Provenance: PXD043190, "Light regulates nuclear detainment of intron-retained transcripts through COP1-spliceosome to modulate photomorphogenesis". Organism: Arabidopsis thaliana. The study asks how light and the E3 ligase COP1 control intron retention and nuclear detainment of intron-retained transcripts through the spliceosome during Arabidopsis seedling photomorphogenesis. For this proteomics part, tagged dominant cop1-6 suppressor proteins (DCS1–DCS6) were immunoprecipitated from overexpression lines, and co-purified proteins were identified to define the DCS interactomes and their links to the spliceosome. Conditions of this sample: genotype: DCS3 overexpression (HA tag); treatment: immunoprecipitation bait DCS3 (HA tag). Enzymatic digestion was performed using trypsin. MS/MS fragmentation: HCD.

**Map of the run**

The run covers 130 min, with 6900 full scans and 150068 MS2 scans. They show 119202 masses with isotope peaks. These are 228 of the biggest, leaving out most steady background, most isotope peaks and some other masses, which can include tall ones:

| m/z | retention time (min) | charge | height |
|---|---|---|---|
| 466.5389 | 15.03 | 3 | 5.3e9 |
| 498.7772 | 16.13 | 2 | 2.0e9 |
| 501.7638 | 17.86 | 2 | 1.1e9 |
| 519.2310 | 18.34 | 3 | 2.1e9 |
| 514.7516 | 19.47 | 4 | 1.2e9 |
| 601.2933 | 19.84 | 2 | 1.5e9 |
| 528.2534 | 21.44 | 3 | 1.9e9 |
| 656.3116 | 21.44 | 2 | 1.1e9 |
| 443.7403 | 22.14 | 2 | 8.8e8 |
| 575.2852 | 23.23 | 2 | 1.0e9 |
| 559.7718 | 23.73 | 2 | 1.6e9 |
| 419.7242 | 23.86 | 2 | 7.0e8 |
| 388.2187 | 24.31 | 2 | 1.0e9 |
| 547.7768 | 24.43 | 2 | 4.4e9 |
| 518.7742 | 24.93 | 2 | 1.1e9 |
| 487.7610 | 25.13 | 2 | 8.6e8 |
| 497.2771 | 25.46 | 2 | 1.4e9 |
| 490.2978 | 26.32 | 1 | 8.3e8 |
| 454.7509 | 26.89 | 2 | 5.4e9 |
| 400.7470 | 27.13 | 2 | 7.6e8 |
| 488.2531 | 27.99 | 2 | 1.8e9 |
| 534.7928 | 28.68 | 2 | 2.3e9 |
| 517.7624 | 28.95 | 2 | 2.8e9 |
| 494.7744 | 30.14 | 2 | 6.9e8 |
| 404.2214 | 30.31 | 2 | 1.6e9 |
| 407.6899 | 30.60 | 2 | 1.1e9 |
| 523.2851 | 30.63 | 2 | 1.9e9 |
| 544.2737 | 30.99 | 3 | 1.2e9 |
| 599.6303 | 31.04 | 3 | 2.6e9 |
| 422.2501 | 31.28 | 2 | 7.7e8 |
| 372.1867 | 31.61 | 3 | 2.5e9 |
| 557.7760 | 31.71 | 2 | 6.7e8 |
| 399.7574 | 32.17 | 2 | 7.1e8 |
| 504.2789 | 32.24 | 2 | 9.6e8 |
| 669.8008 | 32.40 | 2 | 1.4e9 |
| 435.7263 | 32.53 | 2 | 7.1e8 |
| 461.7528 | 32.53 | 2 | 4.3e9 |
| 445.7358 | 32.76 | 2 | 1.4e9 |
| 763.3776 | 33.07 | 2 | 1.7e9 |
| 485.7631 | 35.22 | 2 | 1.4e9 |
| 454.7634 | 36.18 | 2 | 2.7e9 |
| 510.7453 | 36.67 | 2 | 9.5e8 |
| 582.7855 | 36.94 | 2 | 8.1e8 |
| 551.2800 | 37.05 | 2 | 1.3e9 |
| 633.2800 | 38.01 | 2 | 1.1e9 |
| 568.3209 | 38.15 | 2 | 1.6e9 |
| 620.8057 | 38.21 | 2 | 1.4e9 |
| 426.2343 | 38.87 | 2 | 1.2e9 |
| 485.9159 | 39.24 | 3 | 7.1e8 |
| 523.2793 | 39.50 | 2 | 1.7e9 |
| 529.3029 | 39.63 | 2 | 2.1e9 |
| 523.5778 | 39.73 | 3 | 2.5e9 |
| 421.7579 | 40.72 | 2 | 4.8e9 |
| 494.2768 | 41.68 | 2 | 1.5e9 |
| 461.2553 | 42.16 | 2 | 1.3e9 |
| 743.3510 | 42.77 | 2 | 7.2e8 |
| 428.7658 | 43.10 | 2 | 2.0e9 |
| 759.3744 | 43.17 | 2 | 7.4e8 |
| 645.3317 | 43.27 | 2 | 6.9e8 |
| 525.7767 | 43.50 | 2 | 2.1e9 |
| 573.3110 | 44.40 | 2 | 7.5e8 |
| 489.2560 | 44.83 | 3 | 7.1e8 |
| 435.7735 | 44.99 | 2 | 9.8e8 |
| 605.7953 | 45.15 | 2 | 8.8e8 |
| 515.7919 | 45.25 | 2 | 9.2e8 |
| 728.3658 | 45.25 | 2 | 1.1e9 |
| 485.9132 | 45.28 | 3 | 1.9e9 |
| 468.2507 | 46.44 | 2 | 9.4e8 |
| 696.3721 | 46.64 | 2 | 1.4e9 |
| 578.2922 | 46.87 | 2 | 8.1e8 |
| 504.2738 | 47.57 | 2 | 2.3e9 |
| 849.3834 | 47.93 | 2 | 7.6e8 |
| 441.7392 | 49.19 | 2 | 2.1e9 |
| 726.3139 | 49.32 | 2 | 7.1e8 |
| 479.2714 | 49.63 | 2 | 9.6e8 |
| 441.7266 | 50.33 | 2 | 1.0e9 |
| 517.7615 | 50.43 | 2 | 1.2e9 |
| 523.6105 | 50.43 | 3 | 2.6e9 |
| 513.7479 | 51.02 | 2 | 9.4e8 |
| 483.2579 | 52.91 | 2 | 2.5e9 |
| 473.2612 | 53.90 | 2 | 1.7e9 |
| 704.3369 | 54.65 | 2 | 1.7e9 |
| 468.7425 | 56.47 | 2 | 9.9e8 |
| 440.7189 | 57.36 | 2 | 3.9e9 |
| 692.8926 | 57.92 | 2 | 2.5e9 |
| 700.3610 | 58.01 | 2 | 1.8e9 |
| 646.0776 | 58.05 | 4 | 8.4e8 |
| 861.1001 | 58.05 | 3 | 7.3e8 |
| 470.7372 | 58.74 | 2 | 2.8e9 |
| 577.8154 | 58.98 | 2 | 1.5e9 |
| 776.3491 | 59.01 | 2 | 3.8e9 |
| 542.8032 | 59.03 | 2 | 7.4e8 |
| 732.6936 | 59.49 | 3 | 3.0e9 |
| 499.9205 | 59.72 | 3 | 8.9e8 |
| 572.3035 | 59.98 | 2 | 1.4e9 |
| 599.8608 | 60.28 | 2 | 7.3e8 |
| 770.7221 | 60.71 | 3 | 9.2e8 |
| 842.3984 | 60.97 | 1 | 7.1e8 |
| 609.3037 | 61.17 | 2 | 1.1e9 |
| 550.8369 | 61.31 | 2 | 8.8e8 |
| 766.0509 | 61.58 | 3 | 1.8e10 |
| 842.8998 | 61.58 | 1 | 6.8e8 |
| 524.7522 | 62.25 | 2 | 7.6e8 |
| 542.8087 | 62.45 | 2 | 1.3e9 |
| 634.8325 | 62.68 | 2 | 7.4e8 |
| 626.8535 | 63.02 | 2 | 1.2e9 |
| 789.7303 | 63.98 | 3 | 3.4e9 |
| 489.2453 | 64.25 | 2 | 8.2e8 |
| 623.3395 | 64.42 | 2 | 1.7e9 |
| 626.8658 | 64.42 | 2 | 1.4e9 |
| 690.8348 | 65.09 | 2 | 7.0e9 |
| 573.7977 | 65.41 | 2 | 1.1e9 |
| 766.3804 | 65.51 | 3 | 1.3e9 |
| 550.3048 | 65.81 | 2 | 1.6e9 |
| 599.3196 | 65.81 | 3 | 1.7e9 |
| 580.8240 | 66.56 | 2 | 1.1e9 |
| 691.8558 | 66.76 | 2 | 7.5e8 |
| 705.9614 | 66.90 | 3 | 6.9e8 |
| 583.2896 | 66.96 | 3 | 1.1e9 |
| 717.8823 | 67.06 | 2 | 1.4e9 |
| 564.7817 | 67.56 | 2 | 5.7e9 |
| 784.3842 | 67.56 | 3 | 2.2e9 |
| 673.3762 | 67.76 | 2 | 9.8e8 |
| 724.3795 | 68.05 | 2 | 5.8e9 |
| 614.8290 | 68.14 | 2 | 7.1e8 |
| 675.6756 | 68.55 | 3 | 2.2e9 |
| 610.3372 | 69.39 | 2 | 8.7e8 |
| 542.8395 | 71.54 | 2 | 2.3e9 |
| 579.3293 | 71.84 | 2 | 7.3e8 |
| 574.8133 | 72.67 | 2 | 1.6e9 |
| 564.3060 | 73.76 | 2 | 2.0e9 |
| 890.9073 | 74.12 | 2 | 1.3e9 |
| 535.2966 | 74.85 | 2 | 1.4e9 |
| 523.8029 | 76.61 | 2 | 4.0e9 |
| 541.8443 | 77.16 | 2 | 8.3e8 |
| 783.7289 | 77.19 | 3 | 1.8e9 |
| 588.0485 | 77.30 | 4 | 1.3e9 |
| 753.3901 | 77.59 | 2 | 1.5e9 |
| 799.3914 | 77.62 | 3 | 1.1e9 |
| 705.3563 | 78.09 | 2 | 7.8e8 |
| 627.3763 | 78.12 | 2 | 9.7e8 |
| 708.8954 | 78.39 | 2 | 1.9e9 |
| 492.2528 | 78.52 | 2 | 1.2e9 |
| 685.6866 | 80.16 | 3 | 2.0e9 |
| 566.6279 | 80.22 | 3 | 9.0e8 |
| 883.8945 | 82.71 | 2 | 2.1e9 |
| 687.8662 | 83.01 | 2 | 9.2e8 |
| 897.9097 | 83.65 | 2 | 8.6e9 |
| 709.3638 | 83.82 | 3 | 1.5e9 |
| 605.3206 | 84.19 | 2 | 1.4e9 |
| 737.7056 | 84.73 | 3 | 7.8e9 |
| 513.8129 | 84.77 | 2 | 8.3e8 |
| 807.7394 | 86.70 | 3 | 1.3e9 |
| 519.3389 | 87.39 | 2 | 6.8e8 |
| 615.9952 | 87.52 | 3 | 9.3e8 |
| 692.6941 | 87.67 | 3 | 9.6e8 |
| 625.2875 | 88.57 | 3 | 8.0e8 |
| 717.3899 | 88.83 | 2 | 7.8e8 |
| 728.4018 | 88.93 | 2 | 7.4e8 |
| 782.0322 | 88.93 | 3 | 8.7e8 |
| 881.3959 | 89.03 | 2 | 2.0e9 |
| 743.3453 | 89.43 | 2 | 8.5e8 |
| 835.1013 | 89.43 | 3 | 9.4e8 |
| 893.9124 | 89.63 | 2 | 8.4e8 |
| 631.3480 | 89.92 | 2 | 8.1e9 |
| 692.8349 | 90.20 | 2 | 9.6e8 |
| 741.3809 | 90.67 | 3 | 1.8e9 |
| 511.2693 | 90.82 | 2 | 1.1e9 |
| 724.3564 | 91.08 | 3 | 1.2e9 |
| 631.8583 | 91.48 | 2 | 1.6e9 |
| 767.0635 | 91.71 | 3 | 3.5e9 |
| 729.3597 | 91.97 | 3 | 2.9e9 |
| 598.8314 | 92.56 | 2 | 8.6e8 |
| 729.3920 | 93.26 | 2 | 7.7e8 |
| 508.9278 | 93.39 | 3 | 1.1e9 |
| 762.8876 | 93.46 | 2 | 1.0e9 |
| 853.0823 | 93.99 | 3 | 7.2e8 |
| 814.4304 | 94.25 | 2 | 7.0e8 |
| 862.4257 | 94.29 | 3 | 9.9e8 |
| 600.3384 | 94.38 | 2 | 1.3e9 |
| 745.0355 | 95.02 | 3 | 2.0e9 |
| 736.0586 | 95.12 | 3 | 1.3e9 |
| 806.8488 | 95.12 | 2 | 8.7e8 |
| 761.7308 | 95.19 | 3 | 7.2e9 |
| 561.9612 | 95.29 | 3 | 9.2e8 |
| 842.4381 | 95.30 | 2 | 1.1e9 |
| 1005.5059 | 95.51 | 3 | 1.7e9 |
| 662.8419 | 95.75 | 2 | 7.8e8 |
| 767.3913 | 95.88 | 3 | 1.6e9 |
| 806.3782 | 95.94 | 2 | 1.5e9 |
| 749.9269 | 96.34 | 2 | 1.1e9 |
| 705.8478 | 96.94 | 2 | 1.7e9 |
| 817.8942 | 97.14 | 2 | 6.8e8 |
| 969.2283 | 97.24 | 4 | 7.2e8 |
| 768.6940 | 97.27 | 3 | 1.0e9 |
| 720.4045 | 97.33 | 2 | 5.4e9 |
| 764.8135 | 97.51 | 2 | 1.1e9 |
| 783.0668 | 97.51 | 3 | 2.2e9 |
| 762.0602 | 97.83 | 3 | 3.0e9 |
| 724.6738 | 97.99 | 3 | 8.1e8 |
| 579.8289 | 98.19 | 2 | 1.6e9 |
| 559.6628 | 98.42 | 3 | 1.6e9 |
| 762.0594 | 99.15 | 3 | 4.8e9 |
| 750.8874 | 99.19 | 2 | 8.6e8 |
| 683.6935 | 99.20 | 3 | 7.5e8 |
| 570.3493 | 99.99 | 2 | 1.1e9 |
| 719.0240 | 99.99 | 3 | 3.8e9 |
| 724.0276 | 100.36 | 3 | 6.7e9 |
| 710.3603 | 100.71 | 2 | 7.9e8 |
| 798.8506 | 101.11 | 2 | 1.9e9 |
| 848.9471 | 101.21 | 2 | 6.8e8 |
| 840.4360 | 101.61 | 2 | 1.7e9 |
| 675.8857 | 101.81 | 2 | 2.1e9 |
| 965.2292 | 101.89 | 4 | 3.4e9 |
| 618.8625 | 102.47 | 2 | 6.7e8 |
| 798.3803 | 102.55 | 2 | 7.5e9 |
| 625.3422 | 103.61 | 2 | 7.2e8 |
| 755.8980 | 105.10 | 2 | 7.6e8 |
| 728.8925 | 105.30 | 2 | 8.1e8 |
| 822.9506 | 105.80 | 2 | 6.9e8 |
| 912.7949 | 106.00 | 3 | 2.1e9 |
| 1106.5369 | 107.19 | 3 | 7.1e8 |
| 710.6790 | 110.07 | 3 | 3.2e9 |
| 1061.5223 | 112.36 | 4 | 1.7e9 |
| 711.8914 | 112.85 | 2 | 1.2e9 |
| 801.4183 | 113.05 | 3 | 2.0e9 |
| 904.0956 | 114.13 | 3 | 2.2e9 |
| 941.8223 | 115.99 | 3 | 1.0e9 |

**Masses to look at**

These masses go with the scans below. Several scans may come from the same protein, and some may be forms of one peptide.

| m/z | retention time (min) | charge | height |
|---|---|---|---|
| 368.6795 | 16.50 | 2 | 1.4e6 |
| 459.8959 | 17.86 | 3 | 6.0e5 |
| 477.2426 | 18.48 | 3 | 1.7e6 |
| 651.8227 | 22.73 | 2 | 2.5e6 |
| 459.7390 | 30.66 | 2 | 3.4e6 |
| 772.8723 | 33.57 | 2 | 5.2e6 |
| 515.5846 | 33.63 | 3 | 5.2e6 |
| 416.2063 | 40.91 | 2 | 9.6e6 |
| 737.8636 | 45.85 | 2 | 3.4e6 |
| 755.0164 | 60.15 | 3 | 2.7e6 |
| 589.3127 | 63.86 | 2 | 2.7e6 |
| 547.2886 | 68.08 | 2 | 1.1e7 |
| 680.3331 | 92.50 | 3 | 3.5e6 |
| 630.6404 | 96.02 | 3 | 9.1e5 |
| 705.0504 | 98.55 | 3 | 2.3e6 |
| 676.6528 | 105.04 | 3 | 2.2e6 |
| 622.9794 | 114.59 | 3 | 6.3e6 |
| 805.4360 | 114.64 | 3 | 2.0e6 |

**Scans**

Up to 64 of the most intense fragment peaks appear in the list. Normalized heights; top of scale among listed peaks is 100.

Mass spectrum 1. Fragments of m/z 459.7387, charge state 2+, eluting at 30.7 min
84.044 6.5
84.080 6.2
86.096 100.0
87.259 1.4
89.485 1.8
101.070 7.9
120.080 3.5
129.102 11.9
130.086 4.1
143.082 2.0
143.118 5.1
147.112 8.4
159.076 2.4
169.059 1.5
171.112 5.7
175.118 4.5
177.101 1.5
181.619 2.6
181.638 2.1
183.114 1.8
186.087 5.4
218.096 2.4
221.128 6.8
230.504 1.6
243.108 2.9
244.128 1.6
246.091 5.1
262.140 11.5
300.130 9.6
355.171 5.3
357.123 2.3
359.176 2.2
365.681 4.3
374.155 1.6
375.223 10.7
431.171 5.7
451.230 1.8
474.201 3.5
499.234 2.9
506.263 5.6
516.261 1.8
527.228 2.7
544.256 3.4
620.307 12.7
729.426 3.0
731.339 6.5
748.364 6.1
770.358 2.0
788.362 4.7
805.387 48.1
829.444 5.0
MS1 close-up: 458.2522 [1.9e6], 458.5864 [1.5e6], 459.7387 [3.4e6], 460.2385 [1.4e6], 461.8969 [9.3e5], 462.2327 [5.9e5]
Ranked matches:
  IGQNMLDK | 99%
Peak annotations: 86.096 imm L/I | 805.387 y7 | 620.307 y5 | 129.102 y1-H2O | 262.140 y2 | 375.223 y3 | 300.130 int GQN | 147.112 y1 | 101.070 imm Q | 731.339 y6-NH3 | 84.044 imm Q-NH3 | 84.080 imm K-NH3 | 748.364 y6 | 431.171 int GQNM | 171.112 b2 | 506.263 y4 | 186.087 int GQ | 246.091 int NM | 143.118 a2 | 788.362 y7-NH3 | 365.681 y6-H2O 2+ | 130.086 y1-NH3 | 474.201 int NMLD | 544.256 b5 | 243.108 int QN | 527.228 b5-NH3 | 218.096 int NM-CO | 359.176 int NML | 516.261 a5 | 451.230 prec-NH3 2+ | 244.128 y2-H2O

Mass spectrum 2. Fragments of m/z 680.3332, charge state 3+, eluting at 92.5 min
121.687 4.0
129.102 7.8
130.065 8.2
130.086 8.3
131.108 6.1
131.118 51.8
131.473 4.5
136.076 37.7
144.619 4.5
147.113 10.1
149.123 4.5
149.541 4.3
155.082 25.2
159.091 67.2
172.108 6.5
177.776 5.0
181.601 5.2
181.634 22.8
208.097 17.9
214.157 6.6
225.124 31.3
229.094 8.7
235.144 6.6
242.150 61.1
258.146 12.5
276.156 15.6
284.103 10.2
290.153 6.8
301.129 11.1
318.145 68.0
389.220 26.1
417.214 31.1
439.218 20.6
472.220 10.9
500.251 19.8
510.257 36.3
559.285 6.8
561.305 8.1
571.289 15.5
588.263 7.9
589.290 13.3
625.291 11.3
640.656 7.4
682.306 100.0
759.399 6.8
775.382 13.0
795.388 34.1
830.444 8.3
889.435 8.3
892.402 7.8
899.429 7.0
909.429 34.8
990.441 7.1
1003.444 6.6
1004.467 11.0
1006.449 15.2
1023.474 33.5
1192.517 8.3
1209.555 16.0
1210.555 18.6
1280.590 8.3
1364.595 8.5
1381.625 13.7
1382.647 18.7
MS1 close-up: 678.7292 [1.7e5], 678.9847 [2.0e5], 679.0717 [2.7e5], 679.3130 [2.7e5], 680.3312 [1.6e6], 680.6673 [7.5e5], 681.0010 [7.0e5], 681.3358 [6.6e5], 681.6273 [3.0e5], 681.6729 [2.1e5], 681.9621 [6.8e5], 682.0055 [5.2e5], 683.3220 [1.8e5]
Ranked matches:
  LQPGYVTAWNNLGDAYEK | 99%
Peak annotations: 682.306 y6 | 318.145 int PGY | 159.091 imm W | 242.150 b2 | 136.076 imm Y | 510.257 y4 | 909.429 y8 | 795.388 y7 | 1023.474 y9 | 225.124 b2-NH3 | 417.214 int PGYV | 155.082 int PG | 439.218 y3 | 1210.555 y10 isotope | 1209.555 y10 | 276.156 y2 | 1006.449 y9-NH3 | 1381.625 y12 | 258.146 y2-H2O | 625.291 y5 | 301.129 int WN | 147.113 y1 | 229.094 int NN | 1364.595 y12-NH3 | 130.086 y1-NH3 | 1192.517 y10-NH3 | 830.444 b8 | 1280.590 y11 | 892.402 y8-NH3 | 129.102 y1-H2O | 899.429 y16 2+ | 759.399 b7 | 559.285 b5 | 214.157 a2

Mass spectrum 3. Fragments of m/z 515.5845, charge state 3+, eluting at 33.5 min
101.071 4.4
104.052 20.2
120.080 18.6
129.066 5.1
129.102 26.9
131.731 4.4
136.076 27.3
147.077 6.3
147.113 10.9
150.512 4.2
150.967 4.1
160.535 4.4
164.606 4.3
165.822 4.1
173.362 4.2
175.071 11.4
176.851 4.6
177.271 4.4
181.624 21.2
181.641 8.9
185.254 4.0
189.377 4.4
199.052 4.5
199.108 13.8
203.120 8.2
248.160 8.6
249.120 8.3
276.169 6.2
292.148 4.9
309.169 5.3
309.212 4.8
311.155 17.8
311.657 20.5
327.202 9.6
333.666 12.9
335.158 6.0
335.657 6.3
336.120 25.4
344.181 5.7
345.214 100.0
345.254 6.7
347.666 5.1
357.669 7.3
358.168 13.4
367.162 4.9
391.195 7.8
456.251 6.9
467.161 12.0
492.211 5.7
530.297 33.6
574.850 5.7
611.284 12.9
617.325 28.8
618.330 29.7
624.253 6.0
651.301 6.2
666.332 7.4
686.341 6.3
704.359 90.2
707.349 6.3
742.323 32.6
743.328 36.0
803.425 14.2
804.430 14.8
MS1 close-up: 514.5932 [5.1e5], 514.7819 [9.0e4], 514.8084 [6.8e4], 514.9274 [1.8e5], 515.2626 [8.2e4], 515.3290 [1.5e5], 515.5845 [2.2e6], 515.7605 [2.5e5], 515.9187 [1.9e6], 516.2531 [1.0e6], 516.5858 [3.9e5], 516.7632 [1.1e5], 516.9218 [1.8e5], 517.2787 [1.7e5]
Ranked matches:
  FKDGYMVSSGQPTK | 99%
Peak annotations: 345.214 y3 | 704.359 y7 | 530.297 y5 | 742.323 b6 | 617.325 y6 | 136.076 imm Y | 129.102 y1-H2O | 336.120 int DGY | 104.052 imm M | 120.080 imm F | 804.430 y8 isotope | 803.425 y8 | 199.108 int PT | 611.284 b5 | 467.161 int DGYM | 175.071 int SS | 147.113 y1 | 327.202 y3-H2O | 248.160 y2 | 391.195 b3 | 456.251 y4-NH3 | 147.077 int SS-CO | 686.341 y7-H2O | 276.169 b2 | 309.169 y6 2+ | 101.071 imm Q

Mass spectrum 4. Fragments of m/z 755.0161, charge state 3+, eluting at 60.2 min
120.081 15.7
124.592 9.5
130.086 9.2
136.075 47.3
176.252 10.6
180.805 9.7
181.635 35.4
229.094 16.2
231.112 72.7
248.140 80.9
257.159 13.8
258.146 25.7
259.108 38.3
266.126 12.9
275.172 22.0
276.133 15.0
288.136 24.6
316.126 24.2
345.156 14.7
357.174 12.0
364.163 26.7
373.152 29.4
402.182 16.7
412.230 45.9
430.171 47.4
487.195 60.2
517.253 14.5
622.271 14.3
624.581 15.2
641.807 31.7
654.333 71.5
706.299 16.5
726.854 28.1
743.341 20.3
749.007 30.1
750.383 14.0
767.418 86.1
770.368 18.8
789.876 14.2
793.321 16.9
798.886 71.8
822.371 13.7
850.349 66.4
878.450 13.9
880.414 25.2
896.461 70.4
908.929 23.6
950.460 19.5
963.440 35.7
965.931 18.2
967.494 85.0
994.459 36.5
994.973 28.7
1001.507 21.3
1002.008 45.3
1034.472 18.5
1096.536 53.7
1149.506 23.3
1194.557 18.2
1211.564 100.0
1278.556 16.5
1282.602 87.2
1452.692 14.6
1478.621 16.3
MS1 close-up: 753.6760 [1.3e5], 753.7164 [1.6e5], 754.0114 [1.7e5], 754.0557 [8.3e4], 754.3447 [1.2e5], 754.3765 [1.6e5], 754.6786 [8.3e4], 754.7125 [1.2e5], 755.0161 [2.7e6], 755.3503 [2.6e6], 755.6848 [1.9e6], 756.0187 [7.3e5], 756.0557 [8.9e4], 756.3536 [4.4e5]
Ranked matches:
  QFGGGGYGSGLADEAELNQHQK | 99%
Peak annotations: 1211.564 y10 | 1282.602 y11 | 767.418 y6 | 967.494 y8 | 248.140 a2 | 798.886 y15 2+ | 654.333 y5 | 896.461 y7 | 850.349 b10-H2O | 487.195 b6-NH3 | 1096.536 y9 | 430.171 b5-NH3 | 136.075 imm Y | 412.230 y3 | 259.108 b2-NH3 | 994.459 y20 2+ | 963.440 b11-H2O | 641.807 y11 2+ | 749.007 prec-H2O 3+ | 373.152 b4-NH3 | 726.854 y13 2+ | 258.146 y2-NH3 | 880.414 y16 2+ | 316.126 b3-NH3 | 908.929 y17 2+ | 1149.506 b13-H2O | 275.172 y2 | 950.460 y8-NH3 | 770.368 y14 2+ | 1034.472 b12-H2O | 1194.557 y10-NH3 | 793.321 b9-H2O | 706.299 b8-H2O | 1278.556 b14-H2O | 1478.621 b16-H2O | 229.094 int GGGG | 120.081 imm F | 276.133 b2 | 1452.692 y13 | 789.876 y15-H2O 2+ | 750.383 y6-NH3 | 878.450 y7-H2O | 257.159 y2-H2O | 266.126 int QH | 357.174 int ELN | 130.086 y1-NH3

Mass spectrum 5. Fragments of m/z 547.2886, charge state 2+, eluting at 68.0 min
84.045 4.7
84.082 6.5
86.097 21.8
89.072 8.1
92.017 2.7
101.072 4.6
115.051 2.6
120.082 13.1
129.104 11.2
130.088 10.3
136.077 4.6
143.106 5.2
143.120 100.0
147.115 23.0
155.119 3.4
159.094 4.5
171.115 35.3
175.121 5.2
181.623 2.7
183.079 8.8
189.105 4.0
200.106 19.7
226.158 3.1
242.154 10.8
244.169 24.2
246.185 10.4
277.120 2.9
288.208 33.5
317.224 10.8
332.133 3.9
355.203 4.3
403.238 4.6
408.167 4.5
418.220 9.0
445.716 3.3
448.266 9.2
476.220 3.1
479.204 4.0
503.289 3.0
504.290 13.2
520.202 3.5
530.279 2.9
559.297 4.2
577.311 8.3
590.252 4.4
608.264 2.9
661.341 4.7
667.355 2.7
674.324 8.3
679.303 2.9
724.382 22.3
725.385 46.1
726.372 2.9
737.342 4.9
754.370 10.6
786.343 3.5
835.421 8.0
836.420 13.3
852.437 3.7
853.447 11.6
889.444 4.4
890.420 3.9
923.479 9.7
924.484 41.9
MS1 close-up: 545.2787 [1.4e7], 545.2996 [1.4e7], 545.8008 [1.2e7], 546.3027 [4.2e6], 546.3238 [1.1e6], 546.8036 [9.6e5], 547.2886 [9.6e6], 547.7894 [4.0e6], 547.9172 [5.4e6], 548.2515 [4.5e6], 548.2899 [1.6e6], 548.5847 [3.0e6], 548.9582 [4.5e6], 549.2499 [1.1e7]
Ranked matches:
  GIAQFEMAVK | 99%
Peak annotations: 143.120 a2 | 171.115 b2 | 147.115 y1 | 724.382 y6 | 86.097 imm L/I | 200.106 int AQ | 120.082 imm F | 129.104 y1-H2O | 317.224 y3 | 242.154 b3 | 246.185 y2 | 130.088 y1-NH3 | 923.479 y8 | 448.266 y4 | 577.311 y5 | 835.421 y7-NH3 | 84.082 imm K-NH3 | 84.045 imm E-H2O | 101.072 imm Q | 408.167 int FEM | 559.297 y5-H2O | 479.204 int FEMA | 332.133 int EMA | 852.437 y7 | 476.220 int AQFE | 277.120 int FE

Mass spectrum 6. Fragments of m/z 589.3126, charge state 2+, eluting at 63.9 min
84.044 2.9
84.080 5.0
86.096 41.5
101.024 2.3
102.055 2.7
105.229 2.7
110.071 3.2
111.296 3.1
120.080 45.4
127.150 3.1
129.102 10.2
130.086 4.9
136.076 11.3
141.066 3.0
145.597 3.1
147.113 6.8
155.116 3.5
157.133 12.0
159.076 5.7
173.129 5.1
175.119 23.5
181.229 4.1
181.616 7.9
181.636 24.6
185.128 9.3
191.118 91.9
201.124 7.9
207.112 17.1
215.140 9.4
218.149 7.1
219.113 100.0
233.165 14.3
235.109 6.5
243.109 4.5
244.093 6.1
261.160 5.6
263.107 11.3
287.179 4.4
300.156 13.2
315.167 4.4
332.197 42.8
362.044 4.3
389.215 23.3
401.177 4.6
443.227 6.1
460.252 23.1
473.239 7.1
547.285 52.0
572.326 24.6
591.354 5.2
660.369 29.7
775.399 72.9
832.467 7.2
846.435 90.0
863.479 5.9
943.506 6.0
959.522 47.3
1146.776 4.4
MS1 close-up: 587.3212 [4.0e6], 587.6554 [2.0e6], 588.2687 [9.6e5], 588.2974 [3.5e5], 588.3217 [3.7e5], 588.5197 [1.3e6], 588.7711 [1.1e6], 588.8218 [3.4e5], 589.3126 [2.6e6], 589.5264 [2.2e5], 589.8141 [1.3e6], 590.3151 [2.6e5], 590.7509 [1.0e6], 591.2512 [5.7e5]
Ranked matches:
  AFLADLSAGNAK | 99%
Peak annotations: 219.113 b2 | 191.118 a2 | 846.435 b9 | 775.399 y8 | 547.285 y6 | 959.522 y10 | 120.080 imm F | 332.197 b3 | 86.096 imm L/I | 660.369 y7 | 389.215 y4 | 460.252 y5 | 233.165 int FL-CO | 300.156 int LAD | 157.133 int LA-CO | 129.102 y1-H2O | 185.128 int LA | 201.124 y2-NH3 | 218.149 y2 | 147.113 y1 | 443.227 y5-NH3 | 159.076 int SA | 261.160 int FL | 84.080 imm K-NH3 | 130.086 y1-NH3 | 243.109 int AGN | 315.167 y3-NH3 | 141.066 int SA-H2O

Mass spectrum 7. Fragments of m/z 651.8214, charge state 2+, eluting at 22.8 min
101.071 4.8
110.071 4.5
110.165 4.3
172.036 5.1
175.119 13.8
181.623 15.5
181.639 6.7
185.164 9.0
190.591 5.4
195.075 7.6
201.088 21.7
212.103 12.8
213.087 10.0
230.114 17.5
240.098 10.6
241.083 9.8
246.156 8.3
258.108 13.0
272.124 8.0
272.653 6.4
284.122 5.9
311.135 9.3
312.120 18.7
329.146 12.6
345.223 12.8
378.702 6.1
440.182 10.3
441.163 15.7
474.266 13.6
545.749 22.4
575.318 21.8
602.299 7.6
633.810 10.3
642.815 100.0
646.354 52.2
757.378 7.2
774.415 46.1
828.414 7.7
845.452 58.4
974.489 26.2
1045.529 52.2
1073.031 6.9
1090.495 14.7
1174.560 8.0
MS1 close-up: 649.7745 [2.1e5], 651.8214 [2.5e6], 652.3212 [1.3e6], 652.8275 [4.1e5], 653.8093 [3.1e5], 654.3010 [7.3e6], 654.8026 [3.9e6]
Ranked matches:
  QEAEAQATEVAR | 90%
Peak annotations: 642.815 prec-H2O 2+ | 845.452 y8 | 646.354 y6 | 1045.529 y10 | 774.415 y7 | 974.489 y9 | 575.318 y5 | 201.088 int EA | 312.120 b3-NH3 | 230.114 a2 | 441.163 b4-NH3 | 175.119 y1 | 474.266 y4 | 258.108 b2 | 345.223 y3 | 329.146 b3 | 240.098 b2-H2O | 440.182 b4-H2O | 241.083 b2-NH3 | 311.135 b3-H2O | 246.156 y2 | 272.124 int AEA | 1174.560 y11 | 828.414 y8-NH3 | 757.378 y7-NH3 | 378.702 y7-H2O 2+ | 101.071 a1

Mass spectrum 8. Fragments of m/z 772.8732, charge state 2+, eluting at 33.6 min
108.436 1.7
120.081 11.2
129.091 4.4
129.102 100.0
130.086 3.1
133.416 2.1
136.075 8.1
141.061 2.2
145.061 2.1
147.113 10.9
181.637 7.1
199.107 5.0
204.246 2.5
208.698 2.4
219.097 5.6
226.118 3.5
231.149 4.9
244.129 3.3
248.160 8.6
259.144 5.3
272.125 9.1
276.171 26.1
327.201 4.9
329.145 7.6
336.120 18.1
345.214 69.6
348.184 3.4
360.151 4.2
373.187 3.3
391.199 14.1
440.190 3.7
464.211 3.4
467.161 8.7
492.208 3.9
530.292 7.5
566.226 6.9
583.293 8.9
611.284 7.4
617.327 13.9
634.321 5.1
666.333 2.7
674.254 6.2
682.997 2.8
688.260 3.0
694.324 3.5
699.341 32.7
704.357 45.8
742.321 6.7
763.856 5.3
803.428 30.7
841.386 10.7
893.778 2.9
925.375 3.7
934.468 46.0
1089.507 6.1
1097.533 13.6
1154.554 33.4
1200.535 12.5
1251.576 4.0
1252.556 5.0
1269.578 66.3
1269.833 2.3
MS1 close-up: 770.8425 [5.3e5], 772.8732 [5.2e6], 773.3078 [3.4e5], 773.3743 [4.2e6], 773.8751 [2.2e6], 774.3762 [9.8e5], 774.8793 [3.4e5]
The same neutral mass as scan 3, in a different charge state and at about the same time. Recurring here: scan 3's b6, y1, y2, y3, y5, y6, y7 and y8.
Ranked matches:
  FKDGYMVSSGQPTK | 99%
Peak annotations: 129.102 y1-H2O | 345.214 y3 | 1269.578 y12 | 934.468 y9 | 704.357 y7 | 1154.554 y11 | 699.341 y13 2+ | 803.428 y8 | 276.171 b2 | 336.120 int DGY | 391.199 b3 | 617.327 y6 | 1097.533 y10 | 1200.535 b11 | 120.081 imm F | 147.113 y1 | 841.386 b7 | 467.161 int DGYM | 248.160 y2 | 136.075 imm Y | 530.292 y5 | 611.284 b5 | 742.321 b6 | 259.144 b2-NH3 | 199.107 int PT | 1252.556 y12-NH3 | 327.201 y3-H2O | 360.151 int SSGQ | 1251.576 y12-H2O | 226.118 int QP | 373.187 b3-H2O | 244.129 int KD | 130.086 y1-NH3 | 145.061 int SG

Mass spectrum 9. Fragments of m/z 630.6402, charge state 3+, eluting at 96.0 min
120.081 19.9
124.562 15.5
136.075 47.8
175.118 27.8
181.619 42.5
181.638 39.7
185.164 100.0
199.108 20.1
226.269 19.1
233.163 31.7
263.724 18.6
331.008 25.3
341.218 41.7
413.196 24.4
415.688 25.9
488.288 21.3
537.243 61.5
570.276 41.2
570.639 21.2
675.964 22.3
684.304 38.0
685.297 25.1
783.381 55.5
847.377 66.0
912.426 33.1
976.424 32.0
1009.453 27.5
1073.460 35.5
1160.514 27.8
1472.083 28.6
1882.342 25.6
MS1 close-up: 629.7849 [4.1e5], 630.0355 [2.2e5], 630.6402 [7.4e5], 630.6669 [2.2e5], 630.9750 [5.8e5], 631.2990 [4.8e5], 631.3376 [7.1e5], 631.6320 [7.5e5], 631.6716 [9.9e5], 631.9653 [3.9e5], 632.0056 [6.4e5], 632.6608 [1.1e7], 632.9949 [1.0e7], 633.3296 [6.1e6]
Ranked matches:
  VIQFLESPEYNM[Oxidation]FTR | 99%
Peak annotations: 185.164 a2 | 847.377 y6 | 537.243 y8 2+ | 783.381 y6-CH4SO | 136.075 imm Y | 341.218 b3 | 570.276 y4 | 684.304 y5 | 1073.460 y8 | 912.426 y7-CH4SO | 976.424 y7 | 175.118 y1 | 1160.514 y9 | 488.288 b4 | 120.081 imm F

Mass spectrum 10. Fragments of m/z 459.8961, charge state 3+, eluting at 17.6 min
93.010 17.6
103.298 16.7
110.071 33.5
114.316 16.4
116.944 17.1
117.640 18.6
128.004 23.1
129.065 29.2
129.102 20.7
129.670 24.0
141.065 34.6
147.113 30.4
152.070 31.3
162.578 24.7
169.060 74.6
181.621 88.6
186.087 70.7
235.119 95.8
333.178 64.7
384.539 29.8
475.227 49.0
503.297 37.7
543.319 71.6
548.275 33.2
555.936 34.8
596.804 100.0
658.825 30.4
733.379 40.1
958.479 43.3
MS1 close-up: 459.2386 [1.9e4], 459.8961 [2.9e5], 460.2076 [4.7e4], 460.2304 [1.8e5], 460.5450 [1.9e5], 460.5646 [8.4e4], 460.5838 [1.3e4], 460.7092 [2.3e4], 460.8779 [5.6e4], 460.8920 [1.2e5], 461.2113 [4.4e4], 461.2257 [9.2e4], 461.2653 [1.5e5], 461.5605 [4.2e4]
Ranked matches:
  GQPHEQASPIADK | 95%
Peak annotations: 596.804 y11 2+ | 235.119 int PH | 169.060 b2-NH3 | 543.319 y5 | 186.087 b2 | 333.178 y3 | 958.479 y9 | 110.071 imm H | 548.275 y10 2+ | 147.113 y1 | 129.102 y1-H2O

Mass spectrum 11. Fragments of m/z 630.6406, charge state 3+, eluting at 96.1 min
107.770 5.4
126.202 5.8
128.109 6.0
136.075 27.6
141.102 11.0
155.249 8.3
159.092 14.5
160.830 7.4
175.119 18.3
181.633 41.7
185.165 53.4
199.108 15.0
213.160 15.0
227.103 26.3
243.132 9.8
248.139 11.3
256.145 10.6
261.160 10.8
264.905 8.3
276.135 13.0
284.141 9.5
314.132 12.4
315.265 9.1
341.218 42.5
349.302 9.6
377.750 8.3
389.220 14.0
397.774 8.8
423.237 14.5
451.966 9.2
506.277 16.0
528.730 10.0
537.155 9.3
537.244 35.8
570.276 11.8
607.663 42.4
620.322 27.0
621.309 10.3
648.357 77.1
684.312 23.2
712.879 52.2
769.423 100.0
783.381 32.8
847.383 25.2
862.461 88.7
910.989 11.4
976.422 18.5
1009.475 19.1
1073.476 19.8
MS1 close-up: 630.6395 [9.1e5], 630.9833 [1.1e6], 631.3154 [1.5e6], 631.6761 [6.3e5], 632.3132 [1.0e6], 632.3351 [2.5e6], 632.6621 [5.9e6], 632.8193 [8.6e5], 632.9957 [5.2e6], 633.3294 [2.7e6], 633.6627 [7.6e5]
Same precursor as scan 9 and at about the same time. Recurring here: that scan's b3, y1, y4, y5, y6, y7, y8 and y8 2+.
Ranked matches:
  VIQFLESPEYNM[Oxidation]FTR | 99%
Peak annotations: 185.165 a2 | 341.218 b3 | 537.244 y8 2+ | 783.381 y6-CH4SO | 136.075 imm Y | 620.322 y5-CH4SO | 847.383 y6 | 684.312 y5 | 1073.476 y8 | 1009.475 y8-CH4SO | 976.422 y7 | 175.119 y1 | 506.277 y4-CH4SO | 213.160 b2 | 423.237 y3 | 389.220 int IQF | 570.276 y4 | 528.730 y8-NH3 2+

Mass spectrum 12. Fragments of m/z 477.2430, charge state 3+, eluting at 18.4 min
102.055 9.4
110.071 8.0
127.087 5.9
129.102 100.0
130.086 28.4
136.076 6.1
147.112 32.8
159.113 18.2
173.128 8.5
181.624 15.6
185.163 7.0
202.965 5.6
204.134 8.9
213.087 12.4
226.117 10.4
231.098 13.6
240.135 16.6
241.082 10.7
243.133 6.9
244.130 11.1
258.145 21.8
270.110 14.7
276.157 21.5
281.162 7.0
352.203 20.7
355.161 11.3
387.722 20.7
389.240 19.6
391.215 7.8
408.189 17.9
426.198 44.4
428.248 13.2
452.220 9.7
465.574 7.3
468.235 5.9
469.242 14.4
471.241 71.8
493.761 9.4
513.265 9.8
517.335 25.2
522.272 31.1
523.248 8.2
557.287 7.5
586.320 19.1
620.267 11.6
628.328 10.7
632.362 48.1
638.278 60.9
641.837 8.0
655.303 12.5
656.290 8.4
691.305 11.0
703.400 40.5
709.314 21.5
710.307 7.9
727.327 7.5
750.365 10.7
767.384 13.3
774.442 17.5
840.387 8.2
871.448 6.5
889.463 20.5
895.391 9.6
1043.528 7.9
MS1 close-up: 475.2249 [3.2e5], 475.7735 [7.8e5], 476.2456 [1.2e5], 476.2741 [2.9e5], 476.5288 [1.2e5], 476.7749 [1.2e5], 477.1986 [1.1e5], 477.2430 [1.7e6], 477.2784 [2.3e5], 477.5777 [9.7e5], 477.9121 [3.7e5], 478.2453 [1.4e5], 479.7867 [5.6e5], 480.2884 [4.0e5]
Ranked matches:
  EEKGPDAADKLEK | 99%
Peak annotations: 129.102 y1-H2O | 471.241 prec-H2O 3+ | 638.278 b6-H2O | 632.362 y5 | 426.198 b4-H2O | 703.400 y6 | 147.112 y1 | 522.272 y10 2+ | 130.086 y1-NH3 | 517.335 y4 | 258.145 y2-H2O | 709.314 b7-H2O | 276.157 y2 | 352.203 y6 2+ | 387.722 y7 2+ | 889.463 y8 | 389.240 y3 | 586.320 y11 2+ | 774.442 y7 | 270.110 int GPD | 231.098 a2 | 428.248 int ADKL | 213.087 int PD | 355.161 b7-H2O 2+ | 244.130 int DK | 241.082 b2-H2O | 513.265 y10-H2O 2+ | 102.055 a1 | 493.761 y9 2+ | 656.290 b6 | 523.248 b5-H2O | 641.837 y12-H2O 2+ | 1043.528 y10 | 391.215 y11 3+ | 727.327 b7 | 243.133 int LE | 871.448 y8-H2O

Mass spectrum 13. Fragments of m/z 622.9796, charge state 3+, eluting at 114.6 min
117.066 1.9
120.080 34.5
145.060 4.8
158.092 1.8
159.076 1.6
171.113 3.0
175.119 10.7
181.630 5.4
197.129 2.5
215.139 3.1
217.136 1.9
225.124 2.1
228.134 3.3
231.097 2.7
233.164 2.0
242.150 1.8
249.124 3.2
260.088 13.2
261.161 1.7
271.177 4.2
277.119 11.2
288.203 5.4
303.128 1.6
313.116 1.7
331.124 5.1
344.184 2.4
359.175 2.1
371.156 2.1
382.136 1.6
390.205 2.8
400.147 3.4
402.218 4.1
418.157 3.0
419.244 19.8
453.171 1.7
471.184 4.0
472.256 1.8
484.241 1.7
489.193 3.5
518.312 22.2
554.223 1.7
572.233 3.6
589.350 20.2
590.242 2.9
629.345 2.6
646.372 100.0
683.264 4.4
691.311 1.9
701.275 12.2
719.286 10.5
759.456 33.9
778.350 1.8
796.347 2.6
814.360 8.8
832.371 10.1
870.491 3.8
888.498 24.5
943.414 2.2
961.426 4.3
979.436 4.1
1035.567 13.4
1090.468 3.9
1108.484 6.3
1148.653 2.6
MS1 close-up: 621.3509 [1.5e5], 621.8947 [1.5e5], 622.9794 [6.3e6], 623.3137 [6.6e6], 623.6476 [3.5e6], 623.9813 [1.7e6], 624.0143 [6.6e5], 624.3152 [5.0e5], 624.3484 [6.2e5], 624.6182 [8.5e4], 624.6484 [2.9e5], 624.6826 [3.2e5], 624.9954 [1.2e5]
Ranked matches:
  SGDASATELFELGAVMLR | 99%
Peak annotations: 646.372 y6 | 120.080 imm F | 759.456 y7 | 888.498 y8 | 518.312 y4 | 589.350 y5 | 419.244 y3 | 1035.567 y9 | 260.088 b3 | 701.275 b8-H2O | 277.119 int FE | 175.119 y1 | 719.286 b8 | 832.371 b9 | 814.360 b9-H2O | 1108.484 b11 | 288.203 y2 | 331.124 b4 | 145.060 b2 | 961.426 b10-H2O | 271.177 y2-NH3 | 979.436 b10 | 402.218 y3-NH3 | 471.184 b6-H2O | 1090.468 b11-H2O | 870.491 y8-H2O | 572.233 b7-H2O | 489.193 b6 | 400.147 b5-H2O | 228.134 int GAV | 249.124 int FE-CO | 171.113 int LG | 418.157 b5 | 590.242 b7 | 390.205 int ELF | 231.097 int TE | 629.345 y6-NH3 | 1148.653 y10 | 344.184 int TEL | 359.175 int GAVM | 233.164 int LF-CO | 117.066 a2 | 158.092 y1-NH3 | 242.150 int LGA | 261.161 int LF | 313.116 b4-H2O | 159.076 int AS | 303.128 a4

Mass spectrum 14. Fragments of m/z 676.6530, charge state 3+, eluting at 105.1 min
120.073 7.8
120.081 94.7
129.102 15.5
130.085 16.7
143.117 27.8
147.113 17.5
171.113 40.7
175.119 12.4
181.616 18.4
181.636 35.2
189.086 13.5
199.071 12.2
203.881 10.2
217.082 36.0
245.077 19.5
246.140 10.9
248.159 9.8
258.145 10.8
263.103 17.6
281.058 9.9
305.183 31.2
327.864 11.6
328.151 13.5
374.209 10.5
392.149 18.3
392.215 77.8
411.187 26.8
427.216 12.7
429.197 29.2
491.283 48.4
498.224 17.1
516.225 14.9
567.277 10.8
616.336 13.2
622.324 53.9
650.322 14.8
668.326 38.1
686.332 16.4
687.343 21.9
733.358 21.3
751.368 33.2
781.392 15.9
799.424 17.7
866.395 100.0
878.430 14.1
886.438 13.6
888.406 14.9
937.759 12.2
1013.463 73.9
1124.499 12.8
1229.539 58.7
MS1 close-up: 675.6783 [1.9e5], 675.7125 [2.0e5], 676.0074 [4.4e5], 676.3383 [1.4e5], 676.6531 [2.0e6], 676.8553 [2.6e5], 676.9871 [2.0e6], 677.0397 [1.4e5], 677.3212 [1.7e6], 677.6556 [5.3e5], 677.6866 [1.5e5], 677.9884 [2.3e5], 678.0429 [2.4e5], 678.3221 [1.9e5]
Ranked matches:
  VASPTETISEFDEMVSGTK | 99%
Peak annotations: 866.395 y8 | 120.081 imm F | 392.215 y4 | 1013.463 y9 | 1229.539 y11 | 622.324 y6 | 491.283 y5 | 171.113 b2 | 668.326 b7-H2O | 217.082 int SE | 751.368 y7 | 305.183 y3 | 429.197 int PTET | 143.117 a2 | 733.358 y7-H2O | 245.077 int DE | 392.149 int EFD | 799.424 b8 | 263.103 int FD | 147.113 y1 | 498.224 y9-H2O 2+ | 130.085 y1-NH3 | 686.332 b7 | 129.102 y1-H2O | 328.151 int PTE | 189.086 int SE-CO | 1124.499 y10-H2O | 199.071 int SE-H2O | 567.277 b6-H2O | 258.145 b3 | 374.209 y4-H2O | 248.159 y2

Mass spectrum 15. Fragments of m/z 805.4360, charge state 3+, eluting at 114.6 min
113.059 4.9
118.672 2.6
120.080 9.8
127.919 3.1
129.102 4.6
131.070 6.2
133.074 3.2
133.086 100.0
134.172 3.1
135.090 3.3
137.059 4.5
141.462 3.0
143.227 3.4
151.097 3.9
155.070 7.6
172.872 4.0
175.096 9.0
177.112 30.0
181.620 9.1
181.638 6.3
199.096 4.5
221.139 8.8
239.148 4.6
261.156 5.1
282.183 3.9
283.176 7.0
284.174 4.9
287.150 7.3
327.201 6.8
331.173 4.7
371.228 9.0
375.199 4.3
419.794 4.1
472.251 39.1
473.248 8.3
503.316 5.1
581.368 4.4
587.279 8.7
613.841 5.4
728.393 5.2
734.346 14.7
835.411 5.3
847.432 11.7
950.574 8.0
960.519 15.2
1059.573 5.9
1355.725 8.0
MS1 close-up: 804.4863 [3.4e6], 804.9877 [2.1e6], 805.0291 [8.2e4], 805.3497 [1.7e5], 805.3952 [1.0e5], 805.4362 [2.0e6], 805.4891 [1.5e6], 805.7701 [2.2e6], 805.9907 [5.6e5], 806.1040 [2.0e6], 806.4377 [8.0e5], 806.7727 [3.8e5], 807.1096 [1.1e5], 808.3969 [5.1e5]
Ranked matches:
  KELPLALNAFEEVLLFDPNNK | 99%
Peak annotations: 472.251 y4 | 177.112 b3-H2O 2+ | 960.519 y8 | 734.346 y6 | 847.432 y7 | 120.080 imm F | 371.228 b3 | 587.279 y5 | 950.574 b9 | 1355.725 b12 | 1059.573 y9 | 613.841 b11 2+ | 261.156 y2 | 129.102 y1-H2O | 581.368 b5 | 375.199 y3 | 282.183 b5-H2O 2+

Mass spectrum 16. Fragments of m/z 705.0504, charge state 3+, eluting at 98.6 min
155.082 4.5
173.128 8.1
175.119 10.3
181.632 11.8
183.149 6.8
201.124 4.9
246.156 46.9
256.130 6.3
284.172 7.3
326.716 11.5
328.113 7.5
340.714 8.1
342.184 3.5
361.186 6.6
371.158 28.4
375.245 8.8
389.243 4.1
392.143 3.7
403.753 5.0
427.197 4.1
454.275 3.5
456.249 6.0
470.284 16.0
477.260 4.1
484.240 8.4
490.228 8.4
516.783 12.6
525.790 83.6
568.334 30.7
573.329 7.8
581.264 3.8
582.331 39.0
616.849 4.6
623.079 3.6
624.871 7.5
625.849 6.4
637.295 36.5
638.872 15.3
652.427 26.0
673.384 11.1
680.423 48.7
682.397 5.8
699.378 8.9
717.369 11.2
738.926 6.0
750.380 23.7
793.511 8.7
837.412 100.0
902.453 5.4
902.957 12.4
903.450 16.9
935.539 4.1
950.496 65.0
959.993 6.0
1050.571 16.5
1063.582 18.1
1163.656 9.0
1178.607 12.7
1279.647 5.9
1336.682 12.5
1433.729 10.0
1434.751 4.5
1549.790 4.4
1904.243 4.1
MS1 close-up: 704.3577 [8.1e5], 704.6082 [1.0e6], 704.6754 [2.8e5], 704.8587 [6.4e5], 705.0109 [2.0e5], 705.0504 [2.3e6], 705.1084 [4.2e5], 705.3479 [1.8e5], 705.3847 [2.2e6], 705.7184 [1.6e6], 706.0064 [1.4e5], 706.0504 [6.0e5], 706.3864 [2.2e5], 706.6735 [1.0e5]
Ranked matches:
  RGQKPLPGTDIISLFEDAR | 99%
Peak annotations: 837.412 y7 | 525.790 b10 2+ | 950.496 y8 | 680.423 b6 | 246.156 y2 | 582.331 b11 2+ | 637.295 y5 | 371.158 int PGTD | 652.427 a6 | 750.380 y6 | 1063.582 y9 | 1050.571 b10 | 470.284 b4 | 638.872 b12 2+ | 1178.607 y10 | 516.783 b10-H2O 2+ | 1336.682 y12 | 717.369 y13 2+ | 673.384 b13-H2O 2+ | 175.119 y1 | 1433.729 y13 | 1163.656 b11 | 699.378 prec-NH3 3+ | 484.240 int PGTDI | 490.228 y4 | 340.714 b6 2+ | 173.128 int IS-CO | 573.329 b11-H2O 2+ | 284.172 b5 2+ | 361.186 y3 | 256.130 int PGT | 738.926 b14 2+ | 1279.647 y11 | 682.397 b13 2+ | 201.124 int IS | 155.082 int PG | 935.539 b9 | 389.243 b7 2+ | 392.143 int FED | 342.184 b3

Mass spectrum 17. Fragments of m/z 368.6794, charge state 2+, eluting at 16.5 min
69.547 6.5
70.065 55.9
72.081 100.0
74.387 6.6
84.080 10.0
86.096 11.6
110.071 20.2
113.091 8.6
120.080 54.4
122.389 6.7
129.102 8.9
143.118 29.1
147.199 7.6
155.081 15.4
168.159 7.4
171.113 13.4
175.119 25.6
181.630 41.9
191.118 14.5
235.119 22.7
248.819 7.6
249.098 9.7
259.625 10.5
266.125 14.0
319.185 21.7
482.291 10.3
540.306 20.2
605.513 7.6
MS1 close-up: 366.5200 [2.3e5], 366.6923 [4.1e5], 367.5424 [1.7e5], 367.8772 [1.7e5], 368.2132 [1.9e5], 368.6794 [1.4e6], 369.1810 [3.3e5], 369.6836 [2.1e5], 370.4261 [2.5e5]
Ranked matches: not identified

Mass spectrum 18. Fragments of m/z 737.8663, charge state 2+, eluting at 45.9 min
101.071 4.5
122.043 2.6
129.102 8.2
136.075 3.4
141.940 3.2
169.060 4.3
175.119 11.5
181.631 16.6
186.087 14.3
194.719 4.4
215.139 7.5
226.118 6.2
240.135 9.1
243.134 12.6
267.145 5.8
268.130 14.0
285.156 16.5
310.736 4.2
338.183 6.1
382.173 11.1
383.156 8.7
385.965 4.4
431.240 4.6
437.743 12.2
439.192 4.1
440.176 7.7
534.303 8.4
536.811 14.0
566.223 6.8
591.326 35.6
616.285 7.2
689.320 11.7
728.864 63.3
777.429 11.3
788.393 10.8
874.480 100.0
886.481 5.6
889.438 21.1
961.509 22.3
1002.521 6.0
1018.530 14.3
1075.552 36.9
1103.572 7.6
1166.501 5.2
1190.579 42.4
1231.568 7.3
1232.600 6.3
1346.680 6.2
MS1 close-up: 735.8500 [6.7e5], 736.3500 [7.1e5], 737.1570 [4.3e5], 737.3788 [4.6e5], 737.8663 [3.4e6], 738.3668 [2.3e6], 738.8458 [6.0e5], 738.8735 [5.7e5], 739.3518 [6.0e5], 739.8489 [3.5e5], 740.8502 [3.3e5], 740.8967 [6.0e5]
Ranked matches:
  QGVDGGSPSVGPVYR | 99%
Peak annotations: 874.480 y8 | 728.864 prec-H2O 2+ | 1190.579 y12 | 1075.552 y11 | 591.326 y5 | 961.509 y9 | 285.156 b3 | 186.087 b2 | 1018.530 y10 | 268.130 b3-NH3 | 437.743 y8 2+ | 175.119 y1 | 777.429 y7 | 382.173 b4-H2O | 383.156 b4-NH3 | 534.303 y4 | 440.176 b5-NH3 | 1346.680 y14 | 338.183 y2 | 267.145 b3-H2O | 101.071 a1 | 169.060 b2-NH3 | 439.192 b5-H2O | 136.075 imm Y

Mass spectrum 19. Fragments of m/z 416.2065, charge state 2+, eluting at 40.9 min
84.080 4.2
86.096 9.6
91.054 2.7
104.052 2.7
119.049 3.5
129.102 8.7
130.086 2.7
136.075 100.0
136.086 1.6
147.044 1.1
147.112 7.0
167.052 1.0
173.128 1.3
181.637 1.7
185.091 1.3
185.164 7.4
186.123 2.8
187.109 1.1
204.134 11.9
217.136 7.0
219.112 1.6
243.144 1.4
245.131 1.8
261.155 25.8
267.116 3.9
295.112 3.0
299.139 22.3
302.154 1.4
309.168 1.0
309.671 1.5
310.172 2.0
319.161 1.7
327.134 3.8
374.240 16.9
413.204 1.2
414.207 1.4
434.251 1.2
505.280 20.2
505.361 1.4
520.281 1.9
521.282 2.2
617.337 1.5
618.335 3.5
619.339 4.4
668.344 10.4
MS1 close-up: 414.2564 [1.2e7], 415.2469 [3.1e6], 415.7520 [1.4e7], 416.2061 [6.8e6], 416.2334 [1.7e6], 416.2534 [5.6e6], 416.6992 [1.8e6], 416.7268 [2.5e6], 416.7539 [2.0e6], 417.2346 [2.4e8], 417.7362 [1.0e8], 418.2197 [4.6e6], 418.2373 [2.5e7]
Ranked matches:
  YYMLGGK | 99%
Peak annotations: 136.075 imm Y | 261.155 y3 | 299.139 a2 | 505.280 y5 | 374.240 y4 | 204.134 y2 | 668.344 y6 | 86.096 imm L/I | 129.102 y1-H2O | 147.112 y1 | 217.136 int ML-CO | 84.080 imm K-NH3 | 267.116 int YM-CO | 327.134 b2 | 295.112 int YM | 186.123 y2-H2O | 130.086 y1-NH3 | 104.052 imm M | 245.131 int ML | 302.154 int MLG | 243.144 y3-H2O | 187.109 y2-NH3

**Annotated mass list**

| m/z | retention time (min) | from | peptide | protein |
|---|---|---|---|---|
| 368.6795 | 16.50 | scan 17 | unassigned | - |
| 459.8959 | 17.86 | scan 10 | GQPHEQASPIADK | LACS3 |
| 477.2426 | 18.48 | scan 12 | EEKGPDAADKLEK | GET3B |
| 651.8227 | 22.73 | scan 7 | QEAEAQATEVAR | SH3P2 |
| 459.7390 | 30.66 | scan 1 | IGQNMLDK | TPLATE |
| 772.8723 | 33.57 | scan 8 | FKDGYMVSSGQPTK | RPS3A (or a close relative) |
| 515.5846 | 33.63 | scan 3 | FKDGYMVSSGQPTK | RPS3A (or a close relative) |
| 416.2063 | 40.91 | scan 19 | YYMLGGK | GET3B |
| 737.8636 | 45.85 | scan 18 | QGVDGGSPSVGPVYR | LACS3 |
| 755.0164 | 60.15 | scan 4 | QFGGGGYGSGLADEAELNQHQK | SH3P2 |
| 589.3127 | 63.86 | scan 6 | AFLADLSAGNAK | SUC2 |
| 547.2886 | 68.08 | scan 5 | GIAQFEMAVK | PYG7 |
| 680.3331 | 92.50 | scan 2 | LQPGYVTAWNNLGDAYEK | PYG7 |
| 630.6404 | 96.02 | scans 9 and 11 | VIQFLESPEYNM[Oxidation]FTR | GET3B |
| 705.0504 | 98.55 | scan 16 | RGQKPLPGTDIISLFEDAR | TPLATE |
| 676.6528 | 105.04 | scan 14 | VASPTETISEFDEMVSGTK | GET3B |
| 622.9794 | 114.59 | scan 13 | SGDASATELFELGAVMLR | PYG7 |
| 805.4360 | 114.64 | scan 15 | KELPLALNAFEEVLLFDPNNK | PYG7 |

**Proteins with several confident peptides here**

- Scans 1 and 16: 2 peptides of Protein TPLATE (TPLATE, F4J8D3). These scans cover residues 169-176 and 422-440 of its 1176 residues.
- Scans 2, 5, 13 and 15: 4 peptides of Tetratricopeptide repeat domain-containing protein PYG7, chloroplastic (PYG7, B9DHG0). These scans cover residues 163-180, 225-252 and 254-274 of its 301 residues.
- Scans 4 and 7: 2 peptides of SH3 domain-containing protein 2 (SH3P2, Q8VWF1). These scans cover residues 25-46 and 161-172 of its 368 residues.
- Scans 9, 11, 12, 14 and 19: 4 peptides of ATPase GET3B (GET3B, A1L4Y1). These scans cover residues 68-86, 89-95, 219-233 and 282-294 of its 411 residues.
- Scans 10 and 18: 2 peptides of Long chain acyl-CoA synthetase 3 (LACS3, Q9C7W4). These scans cover residues 15-29 and 362-374 of its 665 residues.